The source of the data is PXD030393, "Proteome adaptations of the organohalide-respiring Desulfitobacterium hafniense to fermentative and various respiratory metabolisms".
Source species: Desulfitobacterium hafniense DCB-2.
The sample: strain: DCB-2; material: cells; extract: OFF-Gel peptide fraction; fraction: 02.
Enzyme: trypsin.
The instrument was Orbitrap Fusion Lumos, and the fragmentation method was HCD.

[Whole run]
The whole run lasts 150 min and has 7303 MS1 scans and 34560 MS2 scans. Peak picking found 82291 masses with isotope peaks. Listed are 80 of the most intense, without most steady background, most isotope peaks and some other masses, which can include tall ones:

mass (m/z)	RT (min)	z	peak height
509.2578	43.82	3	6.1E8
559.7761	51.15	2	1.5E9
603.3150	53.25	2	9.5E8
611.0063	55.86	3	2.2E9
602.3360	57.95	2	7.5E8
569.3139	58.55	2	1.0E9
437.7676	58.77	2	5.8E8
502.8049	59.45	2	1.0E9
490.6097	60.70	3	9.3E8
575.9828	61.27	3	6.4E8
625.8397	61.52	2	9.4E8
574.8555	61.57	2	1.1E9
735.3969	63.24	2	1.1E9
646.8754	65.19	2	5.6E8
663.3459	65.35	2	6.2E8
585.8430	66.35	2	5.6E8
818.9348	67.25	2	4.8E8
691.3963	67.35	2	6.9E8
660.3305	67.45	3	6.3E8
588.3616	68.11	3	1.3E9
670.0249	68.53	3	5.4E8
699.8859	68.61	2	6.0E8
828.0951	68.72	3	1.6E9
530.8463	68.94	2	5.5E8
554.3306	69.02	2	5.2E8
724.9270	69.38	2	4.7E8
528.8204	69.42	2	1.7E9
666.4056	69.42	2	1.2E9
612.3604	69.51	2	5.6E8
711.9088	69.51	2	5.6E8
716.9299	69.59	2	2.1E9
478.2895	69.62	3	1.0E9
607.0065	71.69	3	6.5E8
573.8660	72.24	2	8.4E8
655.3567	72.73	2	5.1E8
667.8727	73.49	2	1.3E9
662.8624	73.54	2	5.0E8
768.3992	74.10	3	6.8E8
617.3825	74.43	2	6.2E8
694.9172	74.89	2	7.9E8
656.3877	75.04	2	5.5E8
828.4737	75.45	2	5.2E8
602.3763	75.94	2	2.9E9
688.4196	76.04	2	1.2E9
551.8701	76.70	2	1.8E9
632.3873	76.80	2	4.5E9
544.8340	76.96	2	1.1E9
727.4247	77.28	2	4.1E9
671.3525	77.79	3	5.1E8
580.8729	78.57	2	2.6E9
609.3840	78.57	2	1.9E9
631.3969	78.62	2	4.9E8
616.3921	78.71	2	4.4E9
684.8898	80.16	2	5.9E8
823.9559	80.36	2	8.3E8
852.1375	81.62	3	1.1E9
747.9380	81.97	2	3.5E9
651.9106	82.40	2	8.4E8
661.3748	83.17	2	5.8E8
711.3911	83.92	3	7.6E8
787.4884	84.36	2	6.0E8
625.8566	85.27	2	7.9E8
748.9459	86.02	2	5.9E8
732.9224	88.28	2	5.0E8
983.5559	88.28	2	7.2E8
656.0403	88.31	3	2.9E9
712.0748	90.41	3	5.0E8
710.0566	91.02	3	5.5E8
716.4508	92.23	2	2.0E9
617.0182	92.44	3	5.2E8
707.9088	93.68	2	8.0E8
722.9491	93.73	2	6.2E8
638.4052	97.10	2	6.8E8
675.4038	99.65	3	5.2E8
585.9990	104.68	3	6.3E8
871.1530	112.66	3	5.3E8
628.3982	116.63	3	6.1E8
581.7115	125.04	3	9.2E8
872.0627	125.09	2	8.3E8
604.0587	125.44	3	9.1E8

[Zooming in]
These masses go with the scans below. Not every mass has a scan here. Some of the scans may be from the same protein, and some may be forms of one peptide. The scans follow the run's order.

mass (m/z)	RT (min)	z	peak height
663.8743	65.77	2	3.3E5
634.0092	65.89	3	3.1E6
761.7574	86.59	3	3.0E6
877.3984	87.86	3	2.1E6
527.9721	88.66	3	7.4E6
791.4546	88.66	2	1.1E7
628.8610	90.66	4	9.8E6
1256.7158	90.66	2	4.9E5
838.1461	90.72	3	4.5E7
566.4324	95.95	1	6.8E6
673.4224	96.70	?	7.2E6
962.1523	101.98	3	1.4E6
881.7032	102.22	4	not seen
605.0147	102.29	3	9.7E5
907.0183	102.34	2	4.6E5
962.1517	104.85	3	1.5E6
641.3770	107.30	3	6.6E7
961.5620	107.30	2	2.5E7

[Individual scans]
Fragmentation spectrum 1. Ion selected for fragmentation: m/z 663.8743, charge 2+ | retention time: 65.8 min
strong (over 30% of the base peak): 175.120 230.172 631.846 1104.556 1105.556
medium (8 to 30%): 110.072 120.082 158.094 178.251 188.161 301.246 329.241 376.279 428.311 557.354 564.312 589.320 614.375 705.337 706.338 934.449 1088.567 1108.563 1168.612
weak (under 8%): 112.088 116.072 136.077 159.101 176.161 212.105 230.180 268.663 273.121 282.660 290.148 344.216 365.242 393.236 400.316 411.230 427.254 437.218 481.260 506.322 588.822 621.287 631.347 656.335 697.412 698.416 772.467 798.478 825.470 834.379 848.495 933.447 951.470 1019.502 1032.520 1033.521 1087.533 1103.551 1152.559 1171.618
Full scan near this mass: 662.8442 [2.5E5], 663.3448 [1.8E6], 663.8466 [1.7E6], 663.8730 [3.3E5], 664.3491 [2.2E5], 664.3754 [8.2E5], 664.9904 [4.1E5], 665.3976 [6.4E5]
Leading candidate: [TMT6plex]-YLNESDK[TMT6plex] [favoured]
From: Uncharacterized protein (Dhaf_0630, B8FV50), if the peptide is right
What each peak is: 136.077 [imm(Y)], 230.172 [tag ion], 365.242 [a_1], 376.279 [y_1], 393.236 [b_1], 506.322 [b_2], 933.447 [b_6-18], 934.449 [b_6-17], 951.470 [b_6]

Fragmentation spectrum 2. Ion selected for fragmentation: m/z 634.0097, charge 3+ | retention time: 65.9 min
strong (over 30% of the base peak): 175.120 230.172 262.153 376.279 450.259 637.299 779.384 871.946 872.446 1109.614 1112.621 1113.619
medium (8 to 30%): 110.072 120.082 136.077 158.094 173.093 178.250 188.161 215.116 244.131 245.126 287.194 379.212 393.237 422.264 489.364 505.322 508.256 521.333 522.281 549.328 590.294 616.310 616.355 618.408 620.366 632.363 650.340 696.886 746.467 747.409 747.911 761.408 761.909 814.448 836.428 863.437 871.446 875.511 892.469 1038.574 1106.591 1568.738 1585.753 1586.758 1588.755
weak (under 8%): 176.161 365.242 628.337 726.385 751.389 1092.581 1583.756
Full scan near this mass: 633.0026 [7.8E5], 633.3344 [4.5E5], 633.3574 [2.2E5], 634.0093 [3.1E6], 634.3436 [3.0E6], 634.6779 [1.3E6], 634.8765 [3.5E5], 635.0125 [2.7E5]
Leading candidate: [TMT6plex]-GYVANGK[TMT6plex]DEEFGR [secure]
From: Urocanate reductase (Dhaf_3960, B8FSI5)
What each peak is: 120.082 [imm(F)], 136.077 [imm(Y)], 158.094 [y_1-17], 175.120 [y_1], 215.116 [y_2-17], 230.172 [tag ion], 287.194 [b_1], 379.212 [y_3], 422.264 [a_2], 450.259 [b_2], 508.256 [y_4], 521.333 [a_3], 549.328 [b_3], 620.366 [b_4], 628.337 [precursor-17^3], 632.363 [b_8^2], 637.299 [y_5], 696.886 [b_9^2], 761.408 [b_10^2], 761.909 [b_10^2 13C]

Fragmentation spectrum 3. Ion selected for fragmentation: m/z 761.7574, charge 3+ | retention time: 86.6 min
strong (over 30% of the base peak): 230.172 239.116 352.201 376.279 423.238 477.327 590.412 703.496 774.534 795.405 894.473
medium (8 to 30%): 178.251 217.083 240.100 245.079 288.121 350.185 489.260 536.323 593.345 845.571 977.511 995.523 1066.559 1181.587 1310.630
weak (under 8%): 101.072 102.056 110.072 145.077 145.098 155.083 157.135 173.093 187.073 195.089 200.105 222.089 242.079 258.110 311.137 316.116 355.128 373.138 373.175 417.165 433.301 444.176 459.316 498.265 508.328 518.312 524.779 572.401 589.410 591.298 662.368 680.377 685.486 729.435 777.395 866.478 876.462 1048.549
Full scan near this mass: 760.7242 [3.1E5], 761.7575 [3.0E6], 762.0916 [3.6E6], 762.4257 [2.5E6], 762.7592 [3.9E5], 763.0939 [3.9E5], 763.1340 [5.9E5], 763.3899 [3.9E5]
Leading candidate: THIALGSDVTADEQAAILTK[TMT6plex] [secure]
From: Urocanate reductase (Dhaf_3960, B8FSI5)
What each peak is: 101.072 [imm(Q)], 102.056 [imm(E)], 110.072 [imm(H)], 145.098 [int(TA-28)], 155.083 [int(TA-18)], 173.093 [int(TA)], 187.073 [int(AD)], 200.105 [int(QA)], 217.083 [int(DE-28)], 230.172 [tag ion], 239.116 [b_2], 240.100 [int(EQ-18)], 245.079 [int(DE)], 258.110 [int(EQ)], 288.121 [int(TAD)], 316.116 [int(ADE)], 352.201 [b_3], 355.128 [int(DEQ-18)], 373.138 [int(DEQ)], 373.175 [int(LGSD)], 376.279 [y_1], 417.165 [int(TADE)], 423.238 [b_4], 444.176 [int(ADEQ)], 459.316 [y_2-18], 477.327 [y_2], 489.260 [b_10-18^2], 498.265 [b_10^2], 508.328 [a_5], 518.312 [b_5-18], 524.779 [b_11-18^2], 536.323 [b_5], 572.401 [y_3-18], 590.412 [y_3], 591.298 [b_12^2], 593.345 [b_6], 662.368 [b_7-18], 680.377 [b_7], 685.486 [y_4-18], 703.496 [y_4], 774.534 [y_5], 777.395 [b_8-18], 795.405 [b_8], 845.571 [y_6], 866.478 [a_9], 876.462 [b_9-18], 894.473 [b_9], 977.511 [b_10-18], 995.523 [b_10], 1048.549 [b_11-18], 1066.559 [b_11], 1181.587 [b_12], 1310.630 [b_13]

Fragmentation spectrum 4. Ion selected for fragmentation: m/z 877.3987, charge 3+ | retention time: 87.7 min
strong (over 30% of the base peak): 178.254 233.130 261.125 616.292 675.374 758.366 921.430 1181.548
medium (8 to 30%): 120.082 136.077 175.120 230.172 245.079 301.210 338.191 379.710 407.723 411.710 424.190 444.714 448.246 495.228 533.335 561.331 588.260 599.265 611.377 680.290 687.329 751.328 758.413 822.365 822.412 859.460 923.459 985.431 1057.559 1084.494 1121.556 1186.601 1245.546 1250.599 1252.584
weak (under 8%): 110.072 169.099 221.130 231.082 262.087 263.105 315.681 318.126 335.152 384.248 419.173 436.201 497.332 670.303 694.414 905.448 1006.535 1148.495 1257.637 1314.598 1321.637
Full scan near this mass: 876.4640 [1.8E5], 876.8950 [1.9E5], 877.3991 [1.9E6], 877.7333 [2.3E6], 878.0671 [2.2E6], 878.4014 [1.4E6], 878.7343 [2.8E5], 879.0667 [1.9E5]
Leading candidate: [TMT6plex]-AM[Dioxidation]LNMTFDEAPYYAAPM[Oxidation]TC[Carbamidomethyl]R [uncertain] / [TMT6plex]-AMLNM[Dioxidation]TFDEAPYYAAPM[Oxidation]TC[Carbamidomethyl]R [outside chance] / [TMT6plex]-AM[Dioxidation]LNMTFDEAPYYAAP[Oxidation]MTC[Carbamidomethyl]R [outside chance]
From: Urocanate reductase (Dhaf_3960, B8FSI5)
What each peak is under the best match: 120.082 [imm(F)], 136.077 [imm(Y)], 175.120 [y_1], 230.172 [tag ion], 301.210 [b_1], 318.126 [y_2-17], 335.152 [y_2], 419.173 [y_3-17], 424.190 [int(PYY)], 436.201 [y_3], 495.228 [int(APYY)], 616.292 [y_5-64], 680.290 [y_5], 687.329 [y_6-64], 751.328 [y_6], 758.366 [y_7-64], 822.365 [y_7], 822.412 [b_5], 905.448 [b_6-18], 921.430 [y_8-64], 923.459 [b_6], 985.431 [y_8], 1084.494 [y_9-64], 1148.495 [y_9], 1181.548 [y_10-64], 1245.546 [y_10], 1252.584 [y_11-64], 1314.598 [b_9]

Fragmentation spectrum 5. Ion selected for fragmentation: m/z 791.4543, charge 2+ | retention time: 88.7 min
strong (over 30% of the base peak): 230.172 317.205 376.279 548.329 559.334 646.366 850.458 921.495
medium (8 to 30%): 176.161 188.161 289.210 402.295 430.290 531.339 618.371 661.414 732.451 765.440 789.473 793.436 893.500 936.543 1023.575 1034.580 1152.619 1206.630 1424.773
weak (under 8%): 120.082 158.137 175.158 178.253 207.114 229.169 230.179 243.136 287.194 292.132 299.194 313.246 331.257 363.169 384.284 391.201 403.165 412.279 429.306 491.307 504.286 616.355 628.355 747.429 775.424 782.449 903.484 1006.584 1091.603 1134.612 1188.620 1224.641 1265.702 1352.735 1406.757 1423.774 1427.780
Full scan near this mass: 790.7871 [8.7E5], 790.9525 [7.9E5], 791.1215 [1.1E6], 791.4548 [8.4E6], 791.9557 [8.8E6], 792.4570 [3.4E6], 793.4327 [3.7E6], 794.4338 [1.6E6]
Leading candidate: [TMT6plex]-SIESFGAIGDK[TMT6plex] [secure]
From: Urocanate reductase (Dhaf_3960, B8FSI5)
What each peak is: 120.082 [imm(F)], 230.172 [tag ion], 243.136 [int(IE)], 289.210 [a_1], 292.132 [int(SFG)], 317.205 [b_1], 363.169 [int(SFGA)], 376.279 [y_1], 402.295 [a_2], 412.279 [b_2-18], 430.290 [b_2], 491.307 [y_2], 531.339 [a_3], 548.329 [y_3], 559.334 [b_3], 618.371 [a_4], 628.355 [b_4-18], 646.366 [b_4], 661.414 [y_4], 732.451 [y_5], 765.440 [a_5], 775.424 [b_5-18], 782.449 [precursor-18^2], 789.473 [y_6], 793.436 [b_5], 850.458 [b_6], 893.500 [a_7], 903.484 [b_7-18], 921.495 [b_7], 936.543 [y_7], 1006.584 [a_8], 1023.575 [y_8], 1034.580 [b_8], 1091.603 [b_9], 1134.612 [y_9-18], 1152.619 [y_9], 1188.620 [b_10-18], 1206.630 [b_10], 1265.702 [y_10]

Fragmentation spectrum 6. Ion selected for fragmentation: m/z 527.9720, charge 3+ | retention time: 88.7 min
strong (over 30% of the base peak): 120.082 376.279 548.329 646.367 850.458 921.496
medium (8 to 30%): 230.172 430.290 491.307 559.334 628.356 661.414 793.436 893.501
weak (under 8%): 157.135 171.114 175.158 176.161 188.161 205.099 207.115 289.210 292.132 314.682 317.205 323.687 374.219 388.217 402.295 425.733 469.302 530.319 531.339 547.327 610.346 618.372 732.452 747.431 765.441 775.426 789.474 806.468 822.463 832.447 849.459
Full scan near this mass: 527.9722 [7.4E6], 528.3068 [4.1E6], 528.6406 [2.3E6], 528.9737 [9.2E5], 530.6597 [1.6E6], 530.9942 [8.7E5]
Same neutral mass as scan 5, in a different charge state and at about the same time. Shared peaks include that scan's b_6, b_7, y_1, y_2, y_3, y_4, y_5 and y_6.
Leading candidate: [TMT6plex]-SIESFGAIGDK[TMT6plex] [secure]
From: Urocanate reductase (Dhaf_3960, B8FSI5)
What each peak is: 120.082 [imm(F)], 171.114 [int(IG)], 205.099 [int(FG)], 230.172 [tag ion], 289.210 [a_1], 292.132 [int(SFG)], 317.205 [b_1], 376.279 [y_1], 402.295 [a_2], 430.290 [b_2], 491.307 [y_2], 530.319 [y_3-18], 531.339 [a_3], 548.329 [y_3], 559.334 [b_3], 618.372 [a_4], 628.356 [b_4-18], 646.367 [b_4], 661.414 [y_4], 732.452 [y_5], 765.441 [a_5], 775.426 [b_5-18], 789.474 [y_6], 793.436 [b_5], 822.463 [a_6], 832.447 [b_6-18], 850.458 [b_6], 893.501 [a_7], 921.496 [b_7]

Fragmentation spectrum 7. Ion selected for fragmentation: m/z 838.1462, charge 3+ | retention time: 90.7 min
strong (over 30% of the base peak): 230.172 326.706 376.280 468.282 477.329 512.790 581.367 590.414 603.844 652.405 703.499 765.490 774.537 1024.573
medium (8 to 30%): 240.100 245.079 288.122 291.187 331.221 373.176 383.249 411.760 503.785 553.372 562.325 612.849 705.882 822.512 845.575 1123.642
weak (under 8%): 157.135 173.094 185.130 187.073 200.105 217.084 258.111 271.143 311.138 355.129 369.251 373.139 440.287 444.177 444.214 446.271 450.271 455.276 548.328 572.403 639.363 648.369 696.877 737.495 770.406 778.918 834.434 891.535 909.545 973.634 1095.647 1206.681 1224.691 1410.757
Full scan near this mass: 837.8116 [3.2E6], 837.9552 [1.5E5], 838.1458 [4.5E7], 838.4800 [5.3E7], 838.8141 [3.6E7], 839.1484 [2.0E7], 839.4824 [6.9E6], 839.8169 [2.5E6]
Compared with scan 3, the neutral mass is about 229.17 Da heavier. The peaks in common include that scan's y_1, y_2, y_3, y_4, y_5 and y_6. Moved by the same mass: that scan's b_2 to 468.282, b_3 to 581.367, b_4 to 652.405, b_5 to 765.490, b_6 to 822.512.
Leading candidate: [TMT6plex]-THIALGSDVTADEQAAILTK[TMT6plex] [secure]
From: Urocanate reductase (Dhaf_3960, B8FSI5)
What each peak is: 157.135 [int(IA-28)], 173.094 [int(TA)], 185.130 [int(IA)], 187.073 [int(AD)], 200.105 [int(QA)], 217.084 [int(DE-28)], 230.172 [tag ion], 240.100 [int(EQ-18)], 245.079 [int(DE)], 258.111 [int(EQ)], 271.143 [int(QAA)], 288.122 [int(TAD)], 291.187 [b_3^2], 326.706 [b_4^2], 331.221 [b_1], 355.129 [int(DEQ-18)], 369.251 [int(AAIL)], 373.139 [int(DEQ)], 373.176 [int(LGSD)], 376.280 [y_1], 383.249 [b_5^2], 411.760 [b_6^2], 440.287 [a_2], 444.177 [int(ADEQ)], 446.271 [b_7-18^2], 450.271 [b_2-18], 455.276 [b_7^2], 468.282 [b_2], 477.329 [y_2], 503.785 [b_8-18^2], 512.790 [b_8^2], 553.372 [a_3], 562.325 [b_9^2], 572.403 [y_3-18], 581.367 [b_3], 590.414 [y_3], 603.844 [b_10-18^2], 612.849 [b_10^2], 639.363 [b_11-18^2], 648.369 [b_11^2], 652.405 [b_4], 696.877 [b_12-18^2], 703.499 [y_4], 705.882 [b_12^2], 737.495 [a_5], 765.490 [b_5], 770.406 [b_13^2], 774.537 [y_5], 822.512 [b_6], 834.434 [b_14^2], 845.575 [y_6], 891.535 [b_7-18], 909.545 [b_7], 973.634 [y_7], 1024.573 [b_8], 1095.647 [a_9], 1123.642 [b_9], 1206.681 [b_10-18], 1224.691 [b_10], 1410.757 [b_12]

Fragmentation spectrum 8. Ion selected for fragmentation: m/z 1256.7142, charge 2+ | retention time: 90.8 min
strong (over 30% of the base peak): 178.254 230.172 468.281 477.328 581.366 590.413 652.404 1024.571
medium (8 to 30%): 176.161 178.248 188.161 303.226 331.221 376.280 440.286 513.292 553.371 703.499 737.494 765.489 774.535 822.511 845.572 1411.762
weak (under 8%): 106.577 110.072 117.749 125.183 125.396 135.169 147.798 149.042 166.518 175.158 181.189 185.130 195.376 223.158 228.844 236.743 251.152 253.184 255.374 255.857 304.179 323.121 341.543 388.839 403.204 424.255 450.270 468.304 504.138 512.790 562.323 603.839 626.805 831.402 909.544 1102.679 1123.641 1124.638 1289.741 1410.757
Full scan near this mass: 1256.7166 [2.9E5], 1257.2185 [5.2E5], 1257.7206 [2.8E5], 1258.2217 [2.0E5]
The same neutral mass as scan 7, at another charge and at about the same time. The peaks in common include that scan's b_9, b_12, y_1, y_2, y_3, y_4, y_5 and y_6.
Leading candidate: [TMT6plex]-THIALGSDVTADEQAAILTK[TMT6plex] [secure]
From: Urocanate reductase (Dhaf_3960, B8FSI5)
What each peak is: 110.072 [imm(H)], 185.130 [int(IA)], 223.158 [int(HI-28)], 230.172 [tag ion], 251.152 [int(HI)], 303.226 [a_1], 331.221 [b_1], 376.280 [y_1], 440.286 [a_2], 450.270 [b_2-18], 468.281 [b_2], 477.328 [y_2], 553.371 [a_3], 581.366 [b_3], 590.413 [y_3], 603.839 [b_10-18^2], 652.404 [b_4], 703.499 [y_4], 737.494 [a_5], 765.489 [b_5], 774.535 [y_5], 822.511 [b_6], 845.572 [y_6], 909.544 [b_7], 1024.571 [b_8], 1102.679 [y_8], 1123.641 [b_9], 1124.638 [b_9 13C], 1410.757 [b_12]

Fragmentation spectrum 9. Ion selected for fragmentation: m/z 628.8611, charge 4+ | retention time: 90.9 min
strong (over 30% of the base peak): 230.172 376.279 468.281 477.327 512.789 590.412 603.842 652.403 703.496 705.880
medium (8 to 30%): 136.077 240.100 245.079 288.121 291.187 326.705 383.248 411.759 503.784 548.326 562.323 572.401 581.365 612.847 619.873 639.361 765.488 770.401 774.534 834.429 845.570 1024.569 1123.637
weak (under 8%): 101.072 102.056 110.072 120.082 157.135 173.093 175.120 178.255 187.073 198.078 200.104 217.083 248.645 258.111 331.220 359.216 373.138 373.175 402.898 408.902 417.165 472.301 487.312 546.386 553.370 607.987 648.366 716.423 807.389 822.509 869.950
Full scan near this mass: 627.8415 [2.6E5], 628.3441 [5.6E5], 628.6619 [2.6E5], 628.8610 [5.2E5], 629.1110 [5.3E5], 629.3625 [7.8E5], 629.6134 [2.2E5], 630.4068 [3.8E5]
Same neutral mass as scan 8, in a different charge state and at about the same time. Recurring here: that scan's b_8, b_9, y_1, y_2, y_3, y_4, y_5 and y_6.
Leading candidate: [TMT6plex]-THIALGSDVTADEQAAILTK[TMT6plex] [secure]
From: Urocanate reductase (Dhaf_3960, B8FSI5)
What each peak is: 101.072 [imm(Q)], 102.056 [imm(E)], 110.072 [imm(H)], 173.093 [int(TA)], 187.073 [int(AD)], 200.104 [int(QA)], 217.083 [int(DE-28)], 230.172 [tag ion], 240.100 [int(EQ-18)], 245.079 [int(DE)], 258.111 [int(EQ)], 288.121 [int(TAD)], 291.187 [b_3^2], 326.705 [b_4^2], 331.220 [b_1], 373.138 [int(DEQ)], 373.175 [int(LGSD)], 376.279 [y_1], 383.248 [b_5^2], 411.759 [b_6^2], 417.165 [int(TADE)], 468.281 [b_2], 477.327 [y_2], 503.784 [b_8-18^2], 512.789 [b_8^2], 553.370 [a_3], 562.323 [b_9^2], 572.401 [y_3-18], 581.365 [b_3], 590.412 [y_3], 603.842 [b_10-18^2], 612.847 [b_10^2], 639.361 [b_11-18^2], 648.366 [b_11^2], 652.403 [b_4], 703.496 [y_4], 705.880 [b_12^2], 765.488 [b_5], 770.401 [b_13^2], 774.534 [y_5], 822.509 [b_6], 834.429 [b_14^2], 845.570 [y_6], 869.950 [b_15^2], 1024.569 [b_8], 1123.637 [b_9]

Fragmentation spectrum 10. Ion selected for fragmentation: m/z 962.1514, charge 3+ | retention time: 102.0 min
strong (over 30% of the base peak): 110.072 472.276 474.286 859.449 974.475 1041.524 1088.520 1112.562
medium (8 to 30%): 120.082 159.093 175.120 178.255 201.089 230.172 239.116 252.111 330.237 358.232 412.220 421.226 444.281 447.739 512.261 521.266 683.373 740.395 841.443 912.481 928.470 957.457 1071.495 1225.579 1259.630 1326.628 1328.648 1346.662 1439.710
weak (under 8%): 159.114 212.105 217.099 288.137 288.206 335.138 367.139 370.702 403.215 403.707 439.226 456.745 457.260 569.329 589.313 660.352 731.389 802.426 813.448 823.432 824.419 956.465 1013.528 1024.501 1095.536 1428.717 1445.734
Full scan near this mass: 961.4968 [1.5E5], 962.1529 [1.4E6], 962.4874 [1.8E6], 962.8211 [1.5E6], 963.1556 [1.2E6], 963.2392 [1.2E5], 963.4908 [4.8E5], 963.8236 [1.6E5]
Leading candidate: [TMT6plex]-QNPNGTAEAFSVLTHNN[Deamidated]GAAADWLR [secure]
From: Urocanate reductase (Dhaf_3960, B8FSI5)
What each peak is: 110.072 [imm(H)], 120.082 [imm(F)], 159.093 [imm(W)], 175.120 [y_1], 201.089 [int(AE)], 212.105 [int(NP)], 230.172 [tag ion], 239.116 [int(TH)], 252.111 [int(HN)], 288.206 [y_2], 330.237 [a_1], 358.232 [b_1], 367.139 [int(HNN[Deamidated])], 421.226 [y_8-18^2], 444.281 [a_2], 457.260 [y_3-17], 472.276 [b_2], 474.286 [y_3], 569.329 [b_3], 589.313 [y_4], 660.352 [y_5], 683.373 [b_4], 731.389 [y_6], 740.395 [b_5], 802.426 [y_7], 813.448 [a_6], 823.432 [b_6-18], 824.419 [b_6-17], 841.443 [b_6], 859.449 [y_8], 912.481 [b_7], 957.457 [y_9-17], 974.475 [y_9], 1013.528 [a_8], 1024.501 [b_8-17], 1041.524 [b_8], 1071.495 [y_10-17], 1088.520 [y_10], 1095.536 [b_9-17], 1112.562 [b_9], 1225.579 [y_11], 1259.630 [b_10], 1326.628 [y_12], 1328.648 [b_11-18], 1346.662 [b_11], 1428.717 [b_12-17], 1439.710 [y_13], 1445.734 [b_12]

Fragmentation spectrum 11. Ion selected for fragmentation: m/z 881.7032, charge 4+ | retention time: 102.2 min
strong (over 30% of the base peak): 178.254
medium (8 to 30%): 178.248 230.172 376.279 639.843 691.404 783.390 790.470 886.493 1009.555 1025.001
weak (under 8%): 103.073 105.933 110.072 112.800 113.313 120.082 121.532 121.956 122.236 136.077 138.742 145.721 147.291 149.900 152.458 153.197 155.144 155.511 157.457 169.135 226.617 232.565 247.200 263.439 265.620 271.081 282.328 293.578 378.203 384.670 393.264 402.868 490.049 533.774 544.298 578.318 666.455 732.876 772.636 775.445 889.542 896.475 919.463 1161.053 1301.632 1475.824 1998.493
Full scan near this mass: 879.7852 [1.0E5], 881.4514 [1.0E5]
Leading candidate: no confident match

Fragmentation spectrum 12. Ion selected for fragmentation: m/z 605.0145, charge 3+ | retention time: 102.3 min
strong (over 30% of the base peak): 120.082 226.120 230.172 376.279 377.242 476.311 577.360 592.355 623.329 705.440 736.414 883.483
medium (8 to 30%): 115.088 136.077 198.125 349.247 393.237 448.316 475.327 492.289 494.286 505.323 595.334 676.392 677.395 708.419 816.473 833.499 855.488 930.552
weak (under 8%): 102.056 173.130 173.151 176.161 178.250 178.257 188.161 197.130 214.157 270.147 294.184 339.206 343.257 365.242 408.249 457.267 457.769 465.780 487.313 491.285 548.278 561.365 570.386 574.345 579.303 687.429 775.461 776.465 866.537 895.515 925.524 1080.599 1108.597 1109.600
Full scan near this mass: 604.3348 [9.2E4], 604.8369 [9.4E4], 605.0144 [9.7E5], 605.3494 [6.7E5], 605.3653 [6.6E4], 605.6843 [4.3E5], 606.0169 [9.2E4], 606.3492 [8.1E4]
Leading candidate: [TMT6plex]-YTELFPQISEK[TMT6plex] [secure]
From: Uncharacterized protein (Dhaf_0630, B8FV50)
What each peak is: 102.056 [imm(E)], 120.082 [imm(F)], 136.077 [imm(Y)], 198.125 [int(PQ-28)], 226.120 [int(PQ)], 230.172 [tag ion], 339.206 [int(PQI)], 365.242 [a_1], 376.279 [y_1], 393.237 [b_1], 408.249 [y_5-18^2], 457.267 [y_6-17^2], 457.769 [y_6-17^2 13C], 465.780 [y_6^2], 487.313 [y_2-18], 494.286 [b_2], 505.323 [y_2], 574.345 [y_3-18], 592.355 [y_3], 595.334 [a_3], 623.329 [b_3], 687.429 [y_4-18], 705.440 [y_4], 708.419 [a_4], 736.414 [b_4], 816.473 [y_5-17], 833.499 [y_5], 855.488 [a_5], 883.483 [b_5], 930.552 [y_6], 1080.599 [a_7], 1108.597 [b_7], 1109.600 [b_7 13C]

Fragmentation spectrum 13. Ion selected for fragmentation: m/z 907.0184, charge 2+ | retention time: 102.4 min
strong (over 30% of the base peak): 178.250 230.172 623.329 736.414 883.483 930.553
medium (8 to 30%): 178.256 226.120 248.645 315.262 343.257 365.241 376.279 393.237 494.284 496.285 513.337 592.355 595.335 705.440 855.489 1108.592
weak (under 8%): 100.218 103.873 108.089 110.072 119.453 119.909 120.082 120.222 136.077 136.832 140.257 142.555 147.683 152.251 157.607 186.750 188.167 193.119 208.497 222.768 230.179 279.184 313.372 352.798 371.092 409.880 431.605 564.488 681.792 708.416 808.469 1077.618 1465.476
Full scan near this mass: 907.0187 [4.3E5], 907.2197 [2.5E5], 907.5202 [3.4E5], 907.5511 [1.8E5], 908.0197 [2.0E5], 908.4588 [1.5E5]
Same neutral mass as scan 12, at another charge and at about the same time. Shared peaks include that scan's b_3, b_4, b_5, b_7, y_1, y_3, y_4 and y_6.
Leading candidate: [TMT6plex]-YTELFPQISEK[TMT6plex] [secure]
From: Uncharacterized protein (Dhaf_0630, B8FV50)
What each peak is: 120.082 [imm(F)], 136.077 [imm(Y)], 226.120 [int(PQ)], 230.172 [tag ion], 365.241 [a_1], 376.279 [y_1], 393.237 [b_1], 494.284 [b_2], 592.355 [y_3], 595.335 [a_3], 623.329 [b_3], 705.440 [y_4], 708.416 [a_4], 736.414 [b_4], 855.489 [a_5], 883.483 [b_5], 930.553 [y_6], 1077.618 [y_7], 1108.592 [b_7]

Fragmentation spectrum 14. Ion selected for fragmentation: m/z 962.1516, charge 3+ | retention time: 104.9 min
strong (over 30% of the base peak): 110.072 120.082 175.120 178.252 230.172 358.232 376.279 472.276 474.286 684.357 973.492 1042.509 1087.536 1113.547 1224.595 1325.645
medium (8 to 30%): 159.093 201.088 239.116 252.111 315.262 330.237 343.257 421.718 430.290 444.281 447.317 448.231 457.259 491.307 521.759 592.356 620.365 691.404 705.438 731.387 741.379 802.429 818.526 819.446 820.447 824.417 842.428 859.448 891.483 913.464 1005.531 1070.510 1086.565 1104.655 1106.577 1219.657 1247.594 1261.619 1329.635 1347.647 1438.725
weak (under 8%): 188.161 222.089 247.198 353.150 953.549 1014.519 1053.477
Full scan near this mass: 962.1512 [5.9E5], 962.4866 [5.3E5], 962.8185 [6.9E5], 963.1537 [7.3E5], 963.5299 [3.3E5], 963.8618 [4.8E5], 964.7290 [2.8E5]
Same precursor as scan 10, but 3 min later. A modification may sit on another residue here, which would move the fragments between the two sites. Recurring here: scan 10's b_1, b_2, y_1, y_3, y_6, y_7 and y_8.
Leading candidate: [TMT6plex]-QNPN[Deamidated]GTAEAFSVLTHNNGAAADWLR [secure]
From: Urocanate reductase (Dhaf_3960, B8FSI5)
What each peak is: 110.072 [imm(H)], 120.082 [imm(F)], 159.093 [imm(W)], 175.120 [y_1], 201.088 [int(AE)], 230.172 [tag ion], 239.116 [int(TH)], 252.111 [int(HN)], 330.237 [a_1], 358.232 [b_1], 421.718 [y_8-17^2], 444.281 [a_2], 457.259 [y_3-17], 472.276 [b_2], 474.286 [y_3], 684.357 [b_4], 731.387 [y_6], 741.379 [b_5], 802.429 [y_7], 824.417 [b_6-18], 842.428 [b_6], 859.448 [y_8], 913.464 [b_7], 973.492 [y_9], 1014.519 [a_8], 1042.509 [b_8], 1070.510 [y_10-17], 1087.536 [y_10], 1113.547 [b_9], 1224.595 [y_11], 1325.645 [y_12], 1329.635 [b_11-18], 1347.647 [b_11], 1438.725 [y_13]

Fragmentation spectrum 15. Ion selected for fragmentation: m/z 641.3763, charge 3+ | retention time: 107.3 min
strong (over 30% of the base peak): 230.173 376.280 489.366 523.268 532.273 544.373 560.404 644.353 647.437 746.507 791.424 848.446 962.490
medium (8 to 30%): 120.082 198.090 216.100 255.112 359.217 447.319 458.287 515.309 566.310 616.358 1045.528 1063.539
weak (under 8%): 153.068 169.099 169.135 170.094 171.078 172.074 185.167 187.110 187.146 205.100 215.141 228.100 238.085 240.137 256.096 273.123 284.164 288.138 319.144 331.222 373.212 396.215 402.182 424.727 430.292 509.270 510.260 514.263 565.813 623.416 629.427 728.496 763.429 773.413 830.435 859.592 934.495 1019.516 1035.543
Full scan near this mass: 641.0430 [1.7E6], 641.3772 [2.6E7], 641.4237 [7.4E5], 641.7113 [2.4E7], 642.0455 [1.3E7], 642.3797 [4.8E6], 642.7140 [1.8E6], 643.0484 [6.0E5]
Leading candidate: [TMT6plex]-EVGEFGNTIVSALK[TMT6plex] [secure]
From: Urocanate reductase (Dhaf_3960, B8FSI5)
What each peak is: 120.082 [imm(F)], 169.099 [int(VS-18)], 172.074 [int(GN)], 187.110 [int(VS)], 187.146 [int(TI-28)], 198.090 [int(NT-18)], 205.100 [int(FG)], 215.141 [int(TI)], 216.100 [int(NT)], 230.173 [tag ion], 255.112 [int(GNT-18)], 273.123 [int(GNT)], 319.144 [int(FGN)], 331.222 [a_1], 359.217 [b_1], 376.280 [y_1], 458.287 [b_2], 489.366 [y_2], 515.309 [b_3], 560.404 [y_3], 616.358 [a_4], 629.427 [y_4-18], 644.353 [b_4], 647.437 [y_4], 728.496 [y_5-18], 746.507 [y_5], 763.429 [a_5], 773.413 [b_5-18], 791.424 [b_5], 830.435 [b_6-18], 848.446 [b_6], 859.592 [y_6], 934.495 [a_7], 962.490 [b_7], 1035.543 [a_8], 1045.528 [b_8-18], 1063.539 [b_8]

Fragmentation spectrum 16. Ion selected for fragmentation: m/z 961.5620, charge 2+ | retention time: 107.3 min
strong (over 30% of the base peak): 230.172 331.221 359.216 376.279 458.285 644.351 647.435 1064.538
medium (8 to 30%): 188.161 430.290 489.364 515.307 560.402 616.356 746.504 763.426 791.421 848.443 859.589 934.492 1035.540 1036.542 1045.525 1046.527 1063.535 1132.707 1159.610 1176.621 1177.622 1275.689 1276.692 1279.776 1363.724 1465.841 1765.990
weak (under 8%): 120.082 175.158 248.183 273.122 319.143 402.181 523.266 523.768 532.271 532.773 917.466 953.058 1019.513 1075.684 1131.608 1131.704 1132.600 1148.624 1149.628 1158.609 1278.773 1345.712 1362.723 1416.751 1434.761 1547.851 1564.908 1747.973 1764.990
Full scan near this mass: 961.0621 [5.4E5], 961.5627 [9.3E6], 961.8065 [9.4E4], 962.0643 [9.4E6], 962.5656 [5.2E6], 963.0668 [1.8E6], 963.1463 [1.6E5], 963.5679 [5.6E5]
Same neutral mass as scan 15, in a different charge state and at about the same time. Shared peaks include that scan's b_6, b_8, y_1, y_2, y_3, y_4, y_5 and y_6.
Leading candidate: [TMT6plex]-EVGEFGNTIVSALK[TMT6plex] [secure]
From: Urocanate reductase (Dhaf_3960, B8FSI5)
What each peak is: 120.082 [imm(F)], 230.172 [tag ion], 273.122 [int(GNT)], 319.143 [int(FGN)], 331.221 [a_1], 359.216 [b_1], 376.279 [y_1], 430.290 [a_2], 458.285 [b_2], 489.364 [y_2], 515.307 [b_3], 560.402 [y_3], 616.356 [a_4], 644.351 [b_4], 647.435 [y_4], 746.504 [y_5], 763.426 [a_5], 791.421 [b_5], 848.443 [b_6], 859.589 [y_6], 1035.540 [a_8], 1036.542 [a_8 13C], 1045.525 [b_8-18], 1046.527 [b_8-18 13C], 1063.535 [b_8], 1064.538 [b_8 13C], 1131.704 [y_9], 1148.624 [a_9], 1158.609 [b_9-18], 1176.621 [b_9], 1275.689 [b_10], 1278.773 [y_10], 1362.723 [b_11]

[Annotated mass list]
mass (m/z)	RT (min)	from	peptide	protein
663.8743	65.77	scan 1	[TMT6plex]-YLNESDK[TMT6plex] (uncertain)	Uncharacterized protein (B8FV50), if the peptide is right
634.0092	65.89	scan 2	[TMT6plex]-GYVANGK[TMT6plex]DEEFGR	Urocanate reductase (B8FSI5)
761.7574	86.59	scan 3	THIALGSDVTADEQAAILTK[TMT6plex]	Urocanate reductase (B8FSI5)
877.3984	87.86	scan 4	[TMT6plex]-AM[Dioxidation]LNMTFDEAPYYAAPM[Oxidation]TC[Carbamidomethyl]R (site uncertain)	Urocanate reductase (B8FSI5)
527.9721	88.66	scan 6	[TMT6plex]-SIESFGAIGDK[TMT6plex]	Urocanate reductase (B8FSI5)
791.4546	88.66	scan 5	[TMT6plex]-SIESFGAIGDK[TMT6plex]	Urocanate reductase (B8FSI5)
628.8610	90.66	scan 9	[TMT6plex]-THIALGSDVTADEQAAILTK[TMT6plex]	Urocanate reductase (B8FSI5)
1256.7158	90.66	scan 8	[TMT6plex]-THIALGSDVTADEQAAILTK[TMT6plex]	Urocanate reductase (B8FSI5)
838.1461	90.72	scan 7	[TMT6plex]-THIALGSDVTADEQAAILTK[TMT6plex]	Urocanate reductase (B8FSI5)
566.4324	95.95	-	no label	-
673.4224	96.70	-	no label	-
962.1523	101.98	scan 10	[TMT6plex]-QNPNGTAEAFSVLTHNN[Deamidated]GAAADWLR	Urocanate reductase (B8FSI5)
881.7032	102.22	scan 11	no label	-
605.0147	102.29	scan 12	[TMT6plex]-YTELFPQISEK[TMT6plex]	Uncharacterized protein (B8FV50)
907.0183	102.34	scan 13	[TMT6plex]-YTELFPQISEK[TMT6plex]	Uncharacterized protein (B8FV50)
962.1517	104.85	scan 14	[TMT6plex]-QNPN[Deamidated]GTAEAFSVLTHNNGAAADWLR	Urocanate reductase (B8FSI5)
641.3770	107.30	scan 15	[TMT6plex]-EVGEFGNTIVSALK[TMT6plex]	Urocanate reductase (B8FSI5)
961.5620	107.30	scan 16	[TMT6plex]-EVGEFGNTIVSALK[TMT6plex]	Urocanate reductase (B8FSI5)

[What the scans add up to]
- Scans 2, 3, 4, 5, 6, 7, 8, 9, 10, 14, 15 and 16: 6 peptides of Urocanate reductase (Dhaf_3960, B8FSI5). These scans cover residues 188-243, 263-276 and 482-514 of its 577 residues.